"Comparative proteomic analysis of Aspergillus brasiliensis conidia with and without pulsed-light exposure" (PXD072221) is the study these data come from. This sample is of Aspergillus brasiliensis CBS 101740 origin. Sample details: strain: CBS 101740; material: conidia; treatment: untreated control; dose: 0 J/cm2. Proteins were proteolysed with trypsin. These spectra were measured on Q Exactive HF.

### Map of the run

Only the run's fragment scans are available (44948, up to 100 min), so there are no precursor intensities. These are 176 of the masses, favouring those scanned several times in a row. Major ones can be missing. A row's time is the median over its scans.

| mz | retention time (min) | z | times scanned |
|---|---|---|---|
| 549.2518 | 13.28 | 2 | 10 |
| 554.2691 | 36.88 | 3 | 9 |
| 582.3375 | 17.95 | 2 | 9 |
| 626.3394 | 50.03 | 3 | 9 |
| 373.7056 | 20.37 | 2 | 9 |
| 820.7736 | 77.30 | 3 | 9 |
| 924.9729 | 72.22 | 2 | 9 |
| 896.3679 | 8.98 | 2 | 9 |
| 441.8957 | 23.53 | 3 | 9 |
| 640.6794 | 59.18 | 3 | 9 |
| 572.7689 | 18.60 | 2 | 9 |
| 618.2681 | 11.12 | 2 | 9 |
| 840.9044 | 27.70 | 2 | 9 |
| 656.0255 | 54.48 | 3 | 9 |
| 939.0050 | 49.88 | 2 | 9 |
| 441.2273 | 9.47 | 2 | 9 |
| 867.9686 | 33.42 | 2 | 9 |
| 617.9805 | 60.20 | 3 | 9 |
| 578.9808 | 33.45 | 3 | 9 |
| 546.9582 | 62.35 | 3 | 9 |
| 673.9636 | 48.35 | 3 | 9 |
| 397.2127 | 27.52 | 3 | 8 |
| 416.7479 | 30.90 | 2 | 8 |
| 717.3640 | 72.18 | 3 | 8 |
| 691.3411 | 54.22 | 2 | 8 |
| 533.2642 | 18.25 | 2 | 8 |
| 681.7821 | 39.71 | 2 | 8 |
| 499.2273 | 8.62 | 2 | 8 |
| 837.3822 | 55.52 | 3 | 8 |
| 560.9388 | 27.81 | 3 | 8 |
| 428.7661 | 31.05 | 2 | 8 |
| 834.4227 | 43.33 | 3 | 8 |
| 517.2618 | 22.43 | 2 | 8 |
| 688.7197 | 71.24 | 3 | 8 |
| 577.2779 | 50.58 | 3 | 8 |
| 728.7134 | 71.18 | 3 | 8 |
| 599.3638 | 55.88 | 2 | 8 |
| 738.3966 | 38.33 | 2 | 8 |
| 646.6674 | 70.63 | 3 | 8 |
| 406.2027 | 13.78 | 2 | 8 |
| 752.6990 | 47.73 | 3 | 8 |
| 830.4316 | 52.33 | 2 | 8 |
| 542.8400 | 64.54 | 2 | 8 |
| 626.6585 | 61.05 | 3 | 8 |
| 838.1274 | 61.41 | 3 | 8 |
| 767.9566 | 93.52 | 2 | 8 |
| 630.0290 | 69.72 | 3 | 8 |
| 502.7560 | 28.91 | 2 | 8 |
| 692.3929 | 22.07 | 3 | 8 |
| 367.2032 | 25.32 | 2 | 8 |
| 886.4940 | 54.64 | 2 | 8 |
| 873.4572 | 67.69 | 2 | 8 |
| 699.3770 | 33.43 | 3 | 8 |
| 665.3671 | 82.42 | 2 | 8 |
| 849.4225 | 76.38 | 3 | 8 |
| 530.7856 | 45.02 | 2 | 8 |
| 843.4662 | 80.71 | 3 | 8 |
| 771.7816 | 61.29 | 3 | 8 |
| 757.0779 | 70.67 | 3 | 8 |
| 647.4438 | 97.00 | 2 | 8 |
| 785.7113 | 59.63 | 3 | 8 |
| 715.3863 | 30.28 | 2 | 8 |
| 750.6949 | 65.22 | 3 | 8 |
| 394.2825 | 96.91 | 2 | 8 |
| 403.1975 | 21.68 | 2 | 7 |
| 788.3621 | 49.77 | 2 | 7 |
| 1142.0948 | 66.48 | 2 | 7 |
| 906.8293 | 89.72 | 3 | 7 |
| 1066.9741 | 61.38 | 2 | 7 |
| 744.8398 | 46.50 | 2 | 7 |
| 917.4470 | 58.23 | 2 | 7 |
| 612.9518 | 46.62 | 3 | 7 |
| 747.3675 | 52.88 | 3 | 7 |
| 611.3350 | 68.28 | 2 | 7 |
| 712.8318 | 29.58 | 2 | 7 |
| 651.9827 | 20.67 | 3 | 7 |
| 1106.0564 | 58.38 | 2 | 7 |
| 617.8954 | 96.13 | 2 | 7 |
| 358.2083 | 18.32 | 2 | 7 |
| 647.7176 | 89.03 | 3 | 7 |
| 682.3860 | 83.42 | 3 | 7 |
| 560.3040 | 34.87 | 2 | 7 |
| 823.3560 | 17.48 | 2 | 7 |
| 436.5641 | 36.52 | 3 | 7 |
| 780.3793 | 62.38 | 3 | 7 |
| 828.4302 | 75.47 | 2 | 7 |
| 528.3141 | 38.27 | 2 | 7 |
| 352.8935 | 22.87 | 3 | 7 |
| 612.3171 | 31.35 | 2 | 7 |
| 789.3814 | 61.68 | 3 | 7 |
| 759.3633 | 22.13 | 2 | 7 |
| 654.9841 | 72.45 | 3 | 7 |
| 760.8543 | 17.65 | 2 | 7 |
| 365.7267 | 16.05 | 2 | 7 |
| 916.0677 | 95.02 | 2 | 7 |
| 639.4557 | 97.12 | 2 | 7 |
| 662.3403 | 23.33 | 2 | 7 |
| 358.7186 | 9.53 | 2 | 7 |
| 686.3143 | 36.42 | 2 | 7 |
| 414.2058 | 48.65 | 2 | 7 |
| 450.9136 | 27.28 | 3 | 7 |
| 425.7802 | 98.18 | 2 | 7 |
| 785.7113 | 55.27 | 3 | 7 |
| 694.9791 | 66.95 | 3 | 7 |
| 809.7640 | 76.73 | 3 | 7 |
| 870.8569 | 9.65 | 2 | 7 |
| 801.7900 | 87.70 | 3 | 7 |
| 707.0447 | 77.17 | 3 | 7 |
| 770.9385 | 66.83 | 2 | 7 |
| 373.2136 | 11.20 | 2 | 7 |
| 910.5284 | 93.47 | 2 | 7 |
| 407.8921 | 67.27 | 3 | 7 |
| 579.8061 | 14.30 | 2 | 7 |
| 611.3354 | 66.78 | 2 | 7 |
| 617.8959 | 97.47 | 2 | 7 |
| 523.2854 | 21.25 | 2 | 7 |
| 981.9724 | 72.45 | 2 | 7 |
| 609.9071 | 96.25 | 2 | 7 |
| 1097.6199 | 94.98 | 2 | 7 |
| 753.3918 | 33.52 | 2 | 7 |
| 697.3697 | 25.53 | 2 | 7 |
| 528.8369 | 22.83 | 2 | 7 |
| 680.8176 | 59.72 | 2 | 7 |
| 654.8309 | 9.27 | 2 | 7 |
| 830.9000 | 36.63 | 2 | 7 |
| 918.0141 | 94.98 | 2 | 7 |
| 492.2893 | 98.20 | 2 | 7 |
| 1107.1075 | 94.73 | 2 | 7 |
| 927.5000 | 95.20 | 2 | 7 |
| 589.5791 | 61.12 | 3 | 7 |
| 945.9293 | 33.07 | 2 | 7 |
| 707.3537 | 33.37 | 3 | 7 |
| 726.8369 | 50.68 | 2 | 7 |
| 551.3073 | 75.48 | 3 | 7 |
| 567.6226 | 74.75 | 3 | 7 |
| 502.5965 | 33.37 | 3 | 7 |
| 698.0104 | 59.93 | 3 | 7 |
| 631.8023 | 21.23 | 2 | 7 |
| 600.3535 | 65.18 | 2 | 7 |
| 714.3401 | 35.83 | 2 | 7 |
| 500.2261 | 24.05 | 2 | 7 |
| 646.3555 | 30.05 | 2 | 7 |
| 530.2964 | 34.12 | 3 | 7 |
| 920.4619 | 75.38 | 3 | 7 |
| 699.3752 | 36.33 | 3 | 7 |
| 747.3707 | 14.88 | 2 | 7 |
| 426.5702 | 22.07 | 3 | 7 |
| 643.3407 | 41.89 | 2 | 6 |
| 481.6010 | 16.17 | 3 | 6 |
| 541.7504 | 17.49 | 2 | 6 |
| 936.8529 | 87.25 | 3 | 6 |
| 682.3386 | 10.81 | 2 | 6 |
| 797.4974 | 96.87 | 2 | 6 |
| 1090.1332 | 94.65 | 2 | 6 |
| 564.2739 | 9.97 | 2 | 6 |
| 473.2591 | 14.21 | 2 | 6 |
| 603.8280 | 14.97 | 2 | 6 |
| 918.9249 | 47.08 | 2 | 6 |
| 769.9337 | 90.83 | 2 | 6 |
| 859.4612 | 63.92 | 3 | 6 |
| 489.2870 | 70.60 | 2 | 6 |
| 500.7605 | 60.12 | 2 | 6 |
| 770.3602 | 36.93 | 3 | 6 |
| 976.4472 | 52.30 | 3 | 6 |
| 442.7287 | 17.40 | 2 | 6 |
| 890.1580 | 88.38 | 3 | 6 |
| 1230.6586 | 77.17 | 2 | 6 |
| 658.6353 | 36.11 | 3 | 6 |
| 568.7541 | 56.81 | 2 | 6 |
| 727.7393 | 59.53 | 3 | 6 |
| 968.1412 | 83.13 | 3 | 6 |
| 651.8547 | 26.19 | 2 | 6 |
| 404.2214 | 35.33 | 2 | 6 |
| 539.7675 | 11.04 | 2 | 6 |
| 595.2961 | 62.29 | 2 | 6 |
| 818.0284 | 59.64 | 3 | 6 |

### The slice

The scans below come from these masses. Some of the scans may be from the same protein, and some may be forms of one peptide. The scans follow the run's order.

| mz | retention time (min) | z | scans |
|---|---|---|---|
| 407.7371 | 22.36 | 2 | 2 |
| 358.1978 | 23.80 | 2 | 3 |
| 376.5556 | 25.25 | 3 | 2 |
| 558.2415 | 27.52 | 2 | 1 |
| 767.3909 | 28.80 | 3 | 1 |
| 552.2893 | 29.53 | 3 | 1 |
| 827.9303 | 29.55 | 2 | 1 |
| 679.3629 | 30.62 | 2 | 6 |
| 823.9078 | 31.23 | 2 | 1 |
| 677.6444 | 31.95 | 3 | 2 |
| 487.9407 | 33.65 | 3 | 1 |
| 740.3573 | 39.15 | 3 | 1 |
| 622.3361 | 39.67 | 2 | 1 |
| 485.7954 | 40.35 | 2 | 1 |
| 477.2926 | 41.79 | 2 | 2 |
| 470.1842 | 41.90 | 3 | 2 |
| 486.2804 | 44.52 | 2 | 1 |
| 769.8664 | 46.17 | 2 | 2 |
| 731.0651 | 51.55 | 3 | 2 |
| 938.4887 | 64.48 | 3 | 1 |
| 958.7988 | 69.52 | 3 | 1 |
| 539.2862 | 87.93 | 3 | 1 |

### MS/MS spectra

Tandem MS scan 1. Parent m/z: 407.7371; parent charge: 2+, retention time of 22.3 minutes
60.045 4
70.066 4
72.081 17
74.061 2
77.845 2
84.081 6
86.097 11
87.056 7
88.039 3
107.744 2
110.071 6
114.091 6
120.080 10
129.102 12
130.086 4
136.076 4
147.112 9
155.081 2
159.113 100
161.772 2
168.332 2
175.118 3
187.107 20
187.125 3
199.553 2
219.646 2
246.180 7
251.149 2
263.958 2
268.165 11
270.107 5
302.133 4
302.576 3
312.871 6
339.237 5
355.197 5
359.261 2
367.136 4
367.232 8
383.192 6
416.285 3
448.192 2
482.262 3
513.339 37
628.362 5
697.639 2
Hits:
* SVDPGLVK - 0.99
Source protein: Band 7 domain-containing protein (ASPBRDRAFT_26418, A0A1L9UWD1)
Peak labels: 60.045 is a1, 70.066 is Imm-P, 72.081 is Imm-V, 84.081 is Imm-K-NH3, 86.097 is Imm-L/I, 88.039 is Imm-D, 129.102 is y1-H2O, 130.086 is y1-NH3, 147.112 is y1, 155.081 is PG internal, 159.113 is a2, 187.107 is b2, 246.180 is y2, 268.165 is PGL internal, 270.107 is DPG internal, 302.133 is b3, 359.261 is y3, 367.232 is PGLV internal, 383.192 is DPGL internal, 416.285 is y4, 513.339 is y5, 628.362 is y6

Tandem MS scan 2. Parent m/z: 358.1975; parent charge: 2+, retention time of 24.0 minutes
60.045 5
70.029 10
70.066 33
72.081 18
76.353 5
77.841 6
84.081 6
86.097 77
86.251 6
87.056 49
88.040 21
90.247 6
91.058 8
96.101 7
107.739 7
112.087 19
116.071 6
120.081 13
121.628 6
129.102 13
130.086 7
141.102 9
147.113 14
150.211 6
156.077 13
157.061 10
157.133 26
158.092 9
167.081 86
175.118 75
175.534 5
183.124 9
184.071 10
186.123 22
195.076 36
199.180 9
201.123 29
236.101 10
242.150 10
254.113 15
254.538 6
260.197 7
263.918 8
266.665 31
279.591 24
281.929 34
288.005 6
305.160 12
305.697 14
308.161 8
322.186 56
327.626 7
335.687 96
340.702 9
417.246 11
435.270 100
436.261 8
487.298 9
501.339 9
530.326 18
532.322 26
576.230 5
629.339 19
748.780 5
Hits: no peptide assigned

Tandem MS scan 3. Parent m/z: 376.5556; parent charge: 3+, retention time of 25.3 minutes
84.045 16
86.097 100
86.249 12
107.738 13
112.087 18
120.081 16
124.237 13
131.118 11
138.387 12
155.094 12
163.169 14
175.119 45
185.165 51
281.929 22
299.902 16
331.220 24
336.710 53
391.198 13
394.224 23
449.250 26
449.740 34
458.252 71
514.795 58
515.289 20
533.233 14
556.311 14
Hits:
* VLQDVIERR - 0.99
Source protein: Band 7 domain-containing protein (ASPBRDRAFT_26418, A0A1L9UWD1)
Peak labels: 84.045 is Imm-E-H2O, 86.097 is Imm-L/I, 112.087 is Imm-R-NH3, 175.119 is y1, 185.165 is a2, 331.220 is y2, 336.710 is y5^2+, 394.224 is y6^2+, 449.250 is y7-H2O^2+, 449.740 is y7-NH3^2+, 458.252 is y7^2+, 514.795 is y8^2+

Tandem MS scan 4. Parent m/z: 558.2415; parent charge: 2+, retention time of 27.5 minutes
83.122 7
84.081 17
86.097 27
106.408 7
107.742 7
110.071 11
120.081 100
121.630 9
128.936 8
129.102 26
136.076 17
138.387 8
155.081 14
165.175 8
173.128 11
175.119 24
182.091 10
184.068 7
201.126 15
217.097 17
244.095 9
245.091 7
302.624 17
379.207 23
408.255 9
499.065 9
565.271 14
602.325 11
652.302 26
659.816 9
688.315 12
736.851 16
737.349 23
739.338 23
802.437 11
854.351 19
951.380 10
Hits:
* FNDSSADFGR - 0.99
Source protein: D-xylose reductase [NAD(P)H] (ASPBRDRAFT_174976, A0A1L9UR43)
Peak labels: 120.081 is Imm-F, 175.119 is y1, 245.091 is b2-NH3, 379.207 is y3, 565.271 is y5, 652.302 is y6, 739.338 is y7, 951.380 is y9-NH3

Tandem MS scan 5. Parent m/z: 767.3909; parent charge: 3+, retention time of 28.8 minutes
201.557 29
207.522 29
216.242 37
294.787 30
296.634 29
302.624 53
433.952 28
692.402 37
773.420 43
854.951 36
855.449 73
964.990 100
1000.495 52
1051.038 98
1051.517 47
Hits:
* AQTAGYYYGNPALRPNKPYR - 0.90
Source protein: 4-aminobutyrate aminotransferase (ASPBRDRAFT_133004, A0A1L9UAE8)
Peak labels: 773.420 is y13^2+, 854.951 is y14^2+, 855.449 is y14^2+ isotope, 964.990 is y16^2+, 1051.038 is y18^2+

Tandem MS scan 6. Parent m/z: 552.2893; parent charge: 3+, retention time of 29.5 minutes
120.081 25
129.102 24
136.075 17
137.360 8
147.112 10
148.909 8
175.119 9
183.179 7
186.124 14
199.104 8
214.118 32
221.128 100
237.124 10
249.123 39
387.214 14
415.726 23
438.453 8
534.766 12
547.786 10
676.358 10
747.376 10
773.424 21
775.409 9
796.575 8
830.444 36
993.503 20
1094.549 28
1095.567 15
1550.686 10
Hits:
* TFVNVTYGPNASTRK - 0.90
Source protein: Ribosomal eL28/Mak16 domain-containing protein (ASPBRDRAFT_198802, A0A1L9UC31)
Peak labels: 120.081 is Imm-F, 129.102 is y1-H2O, 136.075 is Imm-Y, 147.112 is y1, 186.124 is VN-CO internal, 214.118 is VN internal, 221.128 is a2, 249.123 is b2, 387.214 is y7^2+, 415.726 is y8^2+, 547.786 is y10^2+, 773.424 is y7, 830.444 is y8, 993.503 is y9, 1094.549 is y10

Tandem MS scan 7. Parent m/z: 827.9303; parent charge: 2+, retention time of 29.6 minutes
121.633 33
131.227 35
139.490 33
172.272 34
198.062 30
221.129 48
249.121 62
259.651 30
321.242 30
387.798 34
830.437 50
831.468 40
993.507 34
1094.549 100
Same neutral mass as scan 6, at another charge and at about the same time. Shared peaks include that scan's b2, y8, y9 and y10.
Hits:
* TFVNVTYGPNASTRK - 0.90
Source protein: Ribosomal eL28/Mak16 domain-containing protein (ASPBRDRAFT_198802, A0A1L9UC31)
Peak labels: 221.129 is a2, 249.121 is b2, 830.437 is y8, 993.507 is y9, 1094.549 is y10

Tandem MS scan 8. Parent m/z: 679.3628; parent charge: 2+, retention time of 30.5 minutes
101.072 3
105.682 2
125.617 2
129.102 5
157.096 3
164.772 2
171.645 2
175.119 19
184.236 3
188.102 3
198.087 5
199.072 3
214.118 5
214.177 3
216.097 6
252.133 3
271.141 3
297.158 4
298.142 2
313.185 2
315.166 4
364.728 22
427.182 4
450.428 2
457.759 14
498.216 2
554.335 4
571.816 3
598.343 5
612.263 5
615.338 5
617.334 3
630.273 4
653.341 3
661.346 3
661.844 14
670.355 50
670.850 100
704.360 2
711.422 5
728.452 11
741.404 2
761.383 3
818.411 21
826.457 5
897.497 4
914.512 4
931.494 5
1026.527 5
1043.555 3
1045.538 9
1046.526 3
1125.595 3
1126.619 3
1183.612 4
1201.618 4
Hits:
* GVGVNIGGSGQSAVR - 0.99
Source protein: 4-aminobutyrate aminotransferase (ASPBRDRAFT_133004, A0A1L9UAE8)
Peak labels: 101.072 is Imm-Q, 129.102 is a2, 157.096 is b2, 175.119 is y1, 214.118 is b3, 271.141 is GVN internal, 313.185 is b4, 617.334 is y6, 670.355 is p-H2O^2+, 670.850 is p-NH3^2+, 704.360 is y7, 761.383 is y8, 818.411 is y9, 931.494 is y10, 1045.538 is y11, 1183.612 is b14, 1201.618 is y13
Looks chimeric with: QSVEADINGLRR/2 at m/z 679.36, with 216.097 is b2, 315.166 is b3, 630.273 is b6, 728.452 is y6, 914.512 is y8, 1043.555 is y9

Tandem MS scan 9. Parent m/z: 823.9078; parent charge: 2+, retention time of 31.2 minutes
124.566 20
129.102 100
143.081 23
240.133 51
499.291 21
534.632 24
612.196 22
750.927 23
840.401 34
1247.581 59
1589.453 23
Hits:
* AAEKPYFPDEPSAPK - 0.90
Source protein: 4-aminobutyrate aminotransferase (ASPBRDRAFT_133004, A0A1L9UAE8)
Peak labels: 129.102 is y1-H2O, 143.081 is b2, 499.291 is y5, 840.401 is y8, 1247.581 is y11

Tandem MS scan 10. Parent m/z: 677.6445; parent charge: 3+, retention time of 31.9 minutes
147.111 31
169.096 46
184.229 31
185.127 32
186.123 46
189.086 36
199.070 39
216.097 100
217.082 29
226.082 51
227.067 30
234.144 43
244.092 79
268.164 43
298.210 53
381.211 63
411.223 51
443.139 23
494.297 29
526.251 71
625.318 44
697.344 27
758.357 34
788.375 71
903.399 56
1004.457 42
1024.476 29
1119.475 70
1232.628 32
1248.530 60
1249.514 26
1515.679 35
Hits:
* NESGKPAVEDTDYVDTYK - 0.99
Source protein: D-xylose reductase [NAD(P)H] (ASPBRDRAFT_174976, A0A1L9UR43)
Peak labels: 147.111 is y1, 169.096 is PA internal, 186.123 is GK internal, 189.086 is ES-CO internal, 199.070 is ES-H2O internal, 216.097 is a2, 217.082 is ES internal, 226.082 is b2-H2O, 227.067 is b2-NH3, 244.092 is b2, 268.164 is PAV internal, 411.223 is y3, 526.251 is y4, 625.318 is y5, 758.357 is y13^2+, 788.375 is y6, 903.399 is y7, 1004.457 is y8, 1119.475 is y9, 1248.530 is y10, 1515.679 is y13

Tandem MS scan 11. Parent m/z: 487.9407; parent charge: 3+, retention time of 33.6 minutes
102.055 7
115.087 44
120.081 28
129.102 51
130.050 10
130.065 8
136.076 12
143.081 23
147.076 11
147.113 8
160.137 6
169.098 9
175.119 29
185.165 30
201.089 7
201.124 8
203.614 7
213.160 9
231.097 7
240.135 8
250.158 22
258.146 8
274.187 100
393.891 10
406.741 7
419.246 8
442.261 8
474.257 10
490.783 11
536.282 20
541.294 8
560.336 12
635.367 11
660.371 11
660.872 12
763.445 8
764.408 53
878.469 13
Hits:
* AAAEKLDKVFDVR - 0.99
Source protein: 4-aminobutyrate aminotransferase (ASPBRDRAFT_133004, A0A1L9UAE8)
Peak labels: 102.055 is Imm-E, 115.087 is a2, 120.081 is Imm-F, 143.081 is b2, 175.119 is y1, 201.089 is AE internal, 240.135 is EK-H2O internal, 258.146 is EK internal, 274.187 is y2, 536.282 is y4, 660.371 is y11^2+, 660.872 is y11^2+ isotope, 763.445 is y6, 878.469 is y7

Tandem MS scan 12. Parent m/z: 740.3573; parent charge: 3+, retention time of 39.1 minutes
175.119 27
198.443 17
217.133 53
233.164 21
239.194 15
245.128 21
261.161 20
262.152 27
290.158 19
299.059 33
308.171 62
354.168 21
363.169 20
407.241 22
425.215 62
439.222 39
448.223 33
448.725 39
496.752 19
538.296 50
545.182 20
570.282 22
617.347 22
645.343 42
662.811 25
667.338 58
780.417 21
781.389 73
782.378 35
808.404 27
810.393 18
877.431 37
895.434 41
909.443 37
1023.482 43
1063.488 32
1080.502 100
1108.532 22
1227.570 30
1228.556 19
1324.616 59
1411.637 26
Hits:
* GIHVTHYSPFGNQNELYSR - 0.99
Source protein: D-xylose reductase [NAD(P)H] (ASPBRDRAFT_174976, A0A1L9UR43)
Peak labels: 175.119 is y1, 245.128 is y2-NH3, 262.152 is y2, 290.158 is b3-H2O, 308.171 is b3, 407.241 is b4, 425.215 is y3, 439.222 is b8-H2O^2+, 448.223 is b8^2+, 496.752 is b9^2+, 538.296 is y4, 570.282 is b10^2+, 617.347 is a6, 645.343 is b6, 662.811 is y11^2+, 667.338 is y5, 780.417 is a7, 781.389 is y6, 808.404 is b7, 877.431 is b8-H2O, 895.434 is b8, 909.443 is y7, 1023.482 is y8, 1063.488 is y9-NH3, 1080.502 is y9, 1227.570 is y10, 1324.616 is y11, 1411.637 is y12

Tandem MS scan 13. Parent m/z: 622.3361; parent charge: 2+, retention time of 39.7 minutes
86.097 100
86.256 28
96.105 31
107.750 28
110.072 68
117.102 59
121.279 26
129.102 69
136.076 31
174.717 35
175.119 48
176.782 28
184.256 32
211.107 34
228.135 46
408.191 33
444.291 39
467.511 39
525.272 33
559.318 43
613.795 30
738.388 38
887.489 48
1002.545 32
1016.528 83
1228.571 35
Hits:
* VQENTIDLVGR - 0.99
Source protein: Uncharacterized protein (ASPBRDRAFT_401909, A0A1L9UX75)
Peak labels: 86.097 is Imm-L/I, 175.119 is y1, 211.107 is b2-NH3, 228.135 is b2, 444.291 is y4, 559.318 is y5, 887.489 is y8, 1016.528 is y9

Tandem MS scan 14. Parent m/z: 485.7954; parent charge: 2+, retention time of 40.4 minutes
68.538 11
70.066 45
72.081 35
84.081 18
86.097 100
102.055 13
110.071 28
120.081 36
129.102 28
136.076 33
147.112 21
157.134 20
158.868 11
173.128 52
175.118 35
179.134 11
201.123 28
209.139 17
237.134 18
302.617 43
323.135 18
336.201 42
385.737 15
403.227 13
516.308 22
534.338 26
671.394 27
Hits:
* SLVHVFLR - 0.95
Source protein: Actin-related protein 5 (ASPBRDRAFT_165645, A0A1L9UZQ8)
Peak labels: 72.081 is Imm-V, 86.097 is Imm-L/I, 110.071 is Imm-H, 120.081 is Imm-F, 173.128 is a2, 175.118 is y1, 201.123 is b2, 209.139 is VH-CO internal, 237.134 is VH internal, 336.201 is y5^2+, 385.737 is y6^2+, 534.338 is y4, 671.394 is y5

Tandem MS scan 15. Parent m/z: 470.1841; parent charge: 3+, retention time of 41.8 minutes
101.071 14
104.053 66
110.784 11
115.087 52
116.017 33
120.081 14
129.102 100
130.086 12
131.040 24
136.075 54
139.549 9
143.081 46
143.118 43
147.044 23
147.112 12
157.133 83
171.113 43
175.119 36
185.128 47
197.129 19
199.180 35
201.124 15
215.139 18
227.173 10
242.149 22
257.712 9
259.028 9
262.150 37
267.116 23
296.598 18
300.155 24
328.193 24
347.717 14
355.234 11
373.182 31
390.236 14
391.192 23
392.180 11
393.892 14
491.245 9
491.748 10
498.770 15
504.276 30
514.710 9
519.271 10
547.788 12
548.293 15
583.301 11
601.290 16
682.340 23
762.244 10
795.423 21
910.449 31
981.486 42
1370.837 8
Hits: none found
Seems to contain ions of: AAVALADLYEKDK/3 at m/z 469.59, with 143.081 is b2, 147.112 is y1, 242.149 is b3, 390.236 is y3, 682.340 is y5, 795.423 is y6, 910.449 is y7, 981.486 is y8

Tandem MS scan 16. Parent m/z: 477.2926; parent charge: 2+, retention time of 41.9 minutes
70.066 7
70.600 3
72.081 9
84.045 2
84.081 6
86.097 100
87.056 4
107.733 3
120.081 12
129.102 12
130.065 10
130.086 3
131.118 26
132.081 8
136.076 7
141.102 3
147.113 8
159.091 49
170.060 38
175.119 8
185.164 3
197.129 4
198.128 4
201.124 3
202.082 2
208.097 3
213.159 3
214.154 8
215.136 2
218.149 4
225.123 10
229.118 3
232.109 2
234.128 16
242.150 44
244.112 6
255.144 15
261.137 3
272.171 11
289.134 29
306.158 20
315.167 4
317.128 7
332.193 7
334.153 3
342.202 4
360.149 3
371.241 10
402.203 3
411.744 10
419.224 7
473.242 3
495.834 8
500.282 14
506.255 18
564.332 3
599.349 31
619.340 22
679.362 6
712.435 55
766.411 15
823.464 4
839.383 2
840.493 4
Hits:
* IQIVEVPR - 0.99
Source protein: Band 7 domain-containing protein (ASPBRDRAFT_26418, A0A1L9UWD1)
Peak labels: 70.066 is Imm-P, 72.081 is Imm-V, 84.045 is Imm-E-H2O, 86.097 is Imm-L/I, 175.119 is y1, 185.164 is IV-CO internal, 197.129 is VP internal, 201.124 is VE-CO internal, 213.159 is IV internal, 214.154 is a2, 225.123 is b2-NH3, 229.118 is VE internal, 242.150 is b2, 255.144 is y2-NH3, 272.171 is y2, 342.202 is IVE internal, 371.241 is y3, 411.744 is y7-H2O^2+, 500.282 is y4, 599.349 is y5, 712.435 is y6, 823.464 is y7-NH3, 840.493 is y7

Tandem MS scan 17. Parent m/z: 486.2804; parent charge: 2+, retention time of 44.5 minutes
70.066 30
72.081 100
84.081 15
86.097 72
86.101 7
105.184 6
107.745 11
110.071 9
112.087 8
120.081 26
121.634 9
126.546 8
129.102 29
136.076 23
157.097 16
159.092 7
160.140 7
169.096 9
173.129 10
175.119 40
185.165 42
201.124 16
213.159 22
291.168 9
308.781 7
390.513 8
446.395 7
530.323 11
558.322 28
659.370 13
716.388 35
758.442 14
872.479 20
Hits:
* VGVGEILER - 0.99
Source protein: Uncharacterized protein (ASPBRDRAFT_401909, A0A1L9UX75)
Peak labels: 72.081 is Imm-V, 86.097 is Imm-L/I, 112.087 is Imm-R-NH3, 129.102 is a2, 157.097 is b2, 175.119 is y1, 530.323 is y4, 659.370 is y5, 716.388 is y6, 872.479 is y8

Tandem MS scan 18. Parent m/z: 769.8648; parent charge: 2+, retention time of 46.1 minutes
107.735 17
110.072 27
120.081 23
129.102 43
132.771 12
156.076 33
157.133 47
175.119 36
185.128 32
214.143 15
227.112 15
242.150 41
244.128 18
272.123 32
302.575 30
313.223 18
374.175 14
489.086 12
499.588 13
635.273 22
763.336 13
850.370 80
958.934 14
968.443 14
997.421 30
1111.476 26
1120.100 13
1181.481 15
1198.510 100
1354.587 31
Hits:
* AIGVSNFSQAEMER - 0.99
Source protein: D-xylose reductase [NAD(P)H] (ASPBRDRAFT_174976, A0A1L9UR43)
Peak labels: 120.081 is Imm-F, 157.133 is a2, 175.119 is y1, 185.128 is b2, 242.150 is b3, 244.128 is GVS internal, 635.273 is y5, 763.336 is y6, 850.370 is y7, 997.421 is y8, 1111.476 is y9, 1181.481 is y10-NH3, 1198.510 is y10, 1354.587 is y12

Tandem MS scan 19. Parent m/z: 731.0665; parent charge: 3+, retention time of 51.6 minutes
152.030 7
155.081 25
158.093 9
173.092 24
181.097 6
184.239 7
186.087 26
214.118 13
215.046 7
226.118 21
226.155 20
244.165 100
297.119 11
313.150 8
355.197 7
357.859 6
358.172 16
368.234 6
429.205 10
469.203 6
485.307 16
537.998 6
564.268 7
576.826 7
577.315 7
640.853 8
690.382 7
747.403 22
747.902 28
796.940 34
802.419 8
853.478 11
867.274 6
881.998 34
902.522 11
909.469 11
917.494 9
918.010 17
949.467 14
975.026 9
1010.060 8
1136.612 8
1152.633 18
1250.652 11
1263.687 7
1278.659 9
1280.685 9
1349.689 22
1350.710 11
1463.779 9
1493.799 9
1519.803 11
Hits:
* ATANAGLVNVQPARLDDLQPK - 0.99
Source protein: Band 7 domain-containing protein (ASPBRDRAFT_26418, A0A1L9UWD1)
Peak labels: 155.081 is b2-H2O, 158.093 is AN-CO internal, 173.092 is b2, 186.087 is AN internal, 214.118 is VN internal, 226.118 is b3-H2O, 226.155 is y2-H2O, 244.165 is y2, 355.197 is y3-NH3, 358.172 is b4, 429.205 is b5, 469.203 is b6-NH3, 485.307 is y4, 576.826 is y10^2+, 640.853 is y11^2+, 690.382 is y12^2+, 747.403 is y13^2+, 747.902 is y13^2+ isotope, 796.940 is y14^2+, 853.478 is y15^2+, 881.998 is y16^2+, 1010.060 is y19^2+, 1136.612 is b12, 1152.633 is y10, 1263.687 is y11-NH3, 1280.685 is y11, 1493.799 is y13

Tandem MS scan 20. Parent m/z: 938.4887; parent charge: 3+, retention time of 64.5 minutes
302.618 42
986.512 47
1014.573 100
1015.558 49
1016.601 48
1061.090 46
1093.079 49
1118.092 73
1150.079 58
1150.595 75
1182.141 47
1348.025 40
Hits:
* LGVDGANGGVDRPIVM(+15.99)TEPIANLAYPR isolated at M+2 - 0.40
* LGVDGAN(+0.98)GGVDRPIVM(+15.99)TEPIANLAYPR isolated at M+1 - 0.15
The extra dalton could be deamidation or an isotope peak.
Source protein: Actin-related protein 5 (ASPBRDRAFT_165645, A0A1L9UZQ8), if the peptide is right
Peak labels (first sequence): 986.512 is y17^2+, 1014.573 is y9, 1093.079 is y20^2+, 1118.092 is y21-CH4SO^2+, 1150.079 is y21^2+

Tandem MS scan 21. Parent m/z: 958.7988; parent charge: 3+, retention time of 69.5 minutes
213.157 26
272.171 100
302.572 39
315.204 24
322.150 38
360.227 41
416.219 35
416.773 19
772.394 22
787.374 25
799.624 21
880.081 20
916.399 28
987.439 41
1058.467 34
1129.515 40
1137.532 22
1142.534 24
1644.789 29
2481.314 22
Hits:
* VIFLPAMNQTVQQQM(+15.99)AAAENAGEGPSR - 0.50
* VIFLPAM(+15.99)NQTVQQQMAAAENAGEGPSR - 0.40
Too few site-determining ions to place the modification firmly.
Source protein: Band 7 domain-containing protein (ASPBRDRAFT_26418, A0A1L9UWD1)
Peak labels (first sequence): 213.157 is b2, 360.227 is b3, 416.219 is y4, 787.374 is y8, 916.399 is y9, 987.439 is y10, 1058.467 is y11, 1129.515 is y12

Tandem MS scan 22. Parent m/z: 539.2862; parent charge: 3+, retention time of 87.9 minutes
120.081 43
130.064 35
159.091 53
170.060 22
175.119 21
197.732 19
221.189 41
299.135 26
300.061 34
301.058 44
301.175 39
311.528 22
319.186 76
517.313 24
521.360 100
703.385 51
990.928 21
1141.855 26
Hits:
* (+42.01)-AANVSSDLIWQLTR - 0.90
Source protein: Ribosomal eL28/Mak16 domain-containing protein (ASPBRDRAFT_198802, A0A1L9UC31)
Peak labels: 159.091 is Imm-W, 175.119 is y1, 299.135 is b3, 517.313 is y4, 703.385 is y5

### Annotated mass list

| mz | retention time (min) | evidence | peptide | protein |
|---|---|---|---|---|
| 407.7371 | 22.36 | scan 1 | SVDPGLVK | Band 7 domain-containing protein (A0A1L9UWD1) |
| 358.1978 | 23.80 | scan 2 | unassigned | - |
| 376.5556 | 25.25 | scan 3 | VLQDVIERR | Band 7 domain-containing protein (A0A1L9UWD1) |
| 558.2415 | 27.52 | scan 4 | FNDSSADFGR | D-xylose reductase [NAD(P)H] (A0A1L9UR43) |
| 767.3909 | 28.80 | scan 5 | AQTAGYYYGNPALRPNKPYR | 4-aminobutyrate aminotransferase (A0A1L9UAE8) |
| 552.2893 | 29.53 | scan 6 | TFVNVTYGPNASTRK | Ribosomal eL28/Mak16 domain-containing protein (A0A1L9UC31) |
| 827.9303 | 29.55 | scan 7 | TFVNVTYGPNASTRK | Ribosomal eL28/Mak16 domain-containing protein (A0A1L9UC31) |
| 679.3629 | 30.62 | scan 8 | GVGVNIGGSGQSAVR | 4-aminobutyrate aminotransferase (A0A1L9UAE8) |
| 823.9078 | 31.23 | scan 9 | AAEKPYFPDEPSAPK | 4-aminobutyrate aminotransferase (A0A1L9UAE8) |
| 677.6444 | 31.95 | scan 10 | NESGKPAVEDTDYVDTYK | D-xylose reductase [NAD(P)H] (A0A1L9UR43) |
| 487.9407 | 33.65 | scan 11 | AAAEKLDKVFDVR | 4-aminobutyrate aminotransferase (A0A1L9UAE8) |
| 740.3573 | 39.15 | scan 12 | GIHVTHYSPFGNQNELYSR | D-xylose reductase [NAD(P)H] (A0A1L9UR43) |
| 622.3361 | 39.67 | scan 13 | VQENTIDLVGR | Uncharacterized protein (A0A1L9UX75) |
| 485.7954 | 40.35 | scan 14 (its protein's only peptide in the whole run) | SLVHVFLR | Actin-related protein 5 (A0A1L9UZQ8) (rests on one peptide) |
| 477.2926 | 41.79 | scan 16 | IQIVEVPR | Band 7 domain-containing protein (A0A1L9UWD1) |
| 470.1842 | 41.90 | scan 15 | unassigned | - |
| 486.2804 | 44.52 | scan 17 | VGVGEILER | Uncharacterized protein (A0A1L9UX75) |
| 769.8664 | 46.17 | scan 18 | AIGVSNFSQAEMER | D-xylose reductase [NAD(P)H] (A0A1L9UR43) |
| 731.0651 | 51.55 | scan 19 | ATANAGLVNVQPARLDDLQPK | Band 7 domain-containing protein (A0A1L9UWD1) |
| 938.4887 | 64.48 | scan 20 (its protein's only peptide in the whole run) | LGVDGANGGVDRPIVM(+15.99)TEPIANLAYPR isolated at M+2 (only a guess) | Actin-related protein 5 (A0A1L9UZQ8), if the peptide is right (rests on one peptide) |
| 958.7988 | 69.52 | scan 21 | VIFLPAMNQTVQQQM(+15.99)AAAENAGEGPSR (site uncertain) | Band 7 domain-containing protein (A0A1L9UWD1) |
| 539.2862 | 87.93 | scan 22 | (+42.01)-AANVSSDLIWQLTR | Ribosomal eL28/Mak16 domain-containing protein (A0A1L9UC31) |

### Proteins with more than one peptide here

- Scans 1, 3, 16, 19 and 21: 5 peptides of Band 7 domain-containing protein (ASPBRDRAFT_26418, A0A1L9UWD1). These scans cover residues 24-44, 109-116, 131-138, 192-200 and 299-325 of its 345 residues.
- Scans 4, 10, 12 and 18: 4 peptides of D-xylose reductase [NAD(P)H] (ASPBRDRAFT_174976, A0A1L9UR43). These scans cover residues 121-138, 151-164, 197-215 and 291-300 of its 311 residues.
- Scans 5, 8, 9 and 11: 4 peptides of 4-aminobutyrate aminotransferase (ASPBRDRAFT_133004, A0A1L9UAE8). These scans cover residues 31-45, 57-69, 358-377 and 458-472 of its 498 residues.
- Scans 6, 7 and 22: 2 peptides of Ribosomal eL28/Mak16 domain-containing protein (ASPBRDRAFT_198802, A0A1L9UC31). These scans cover residues 2-15 and 82-96 of its 153 residues.
- Scans 13 and 17: 2 peptides of Uncharacterized protein (ASPBRDRAFT_401909, A0A1L9UX75). These scans cover residues 775-783 and 962-972 of its 1232 residues.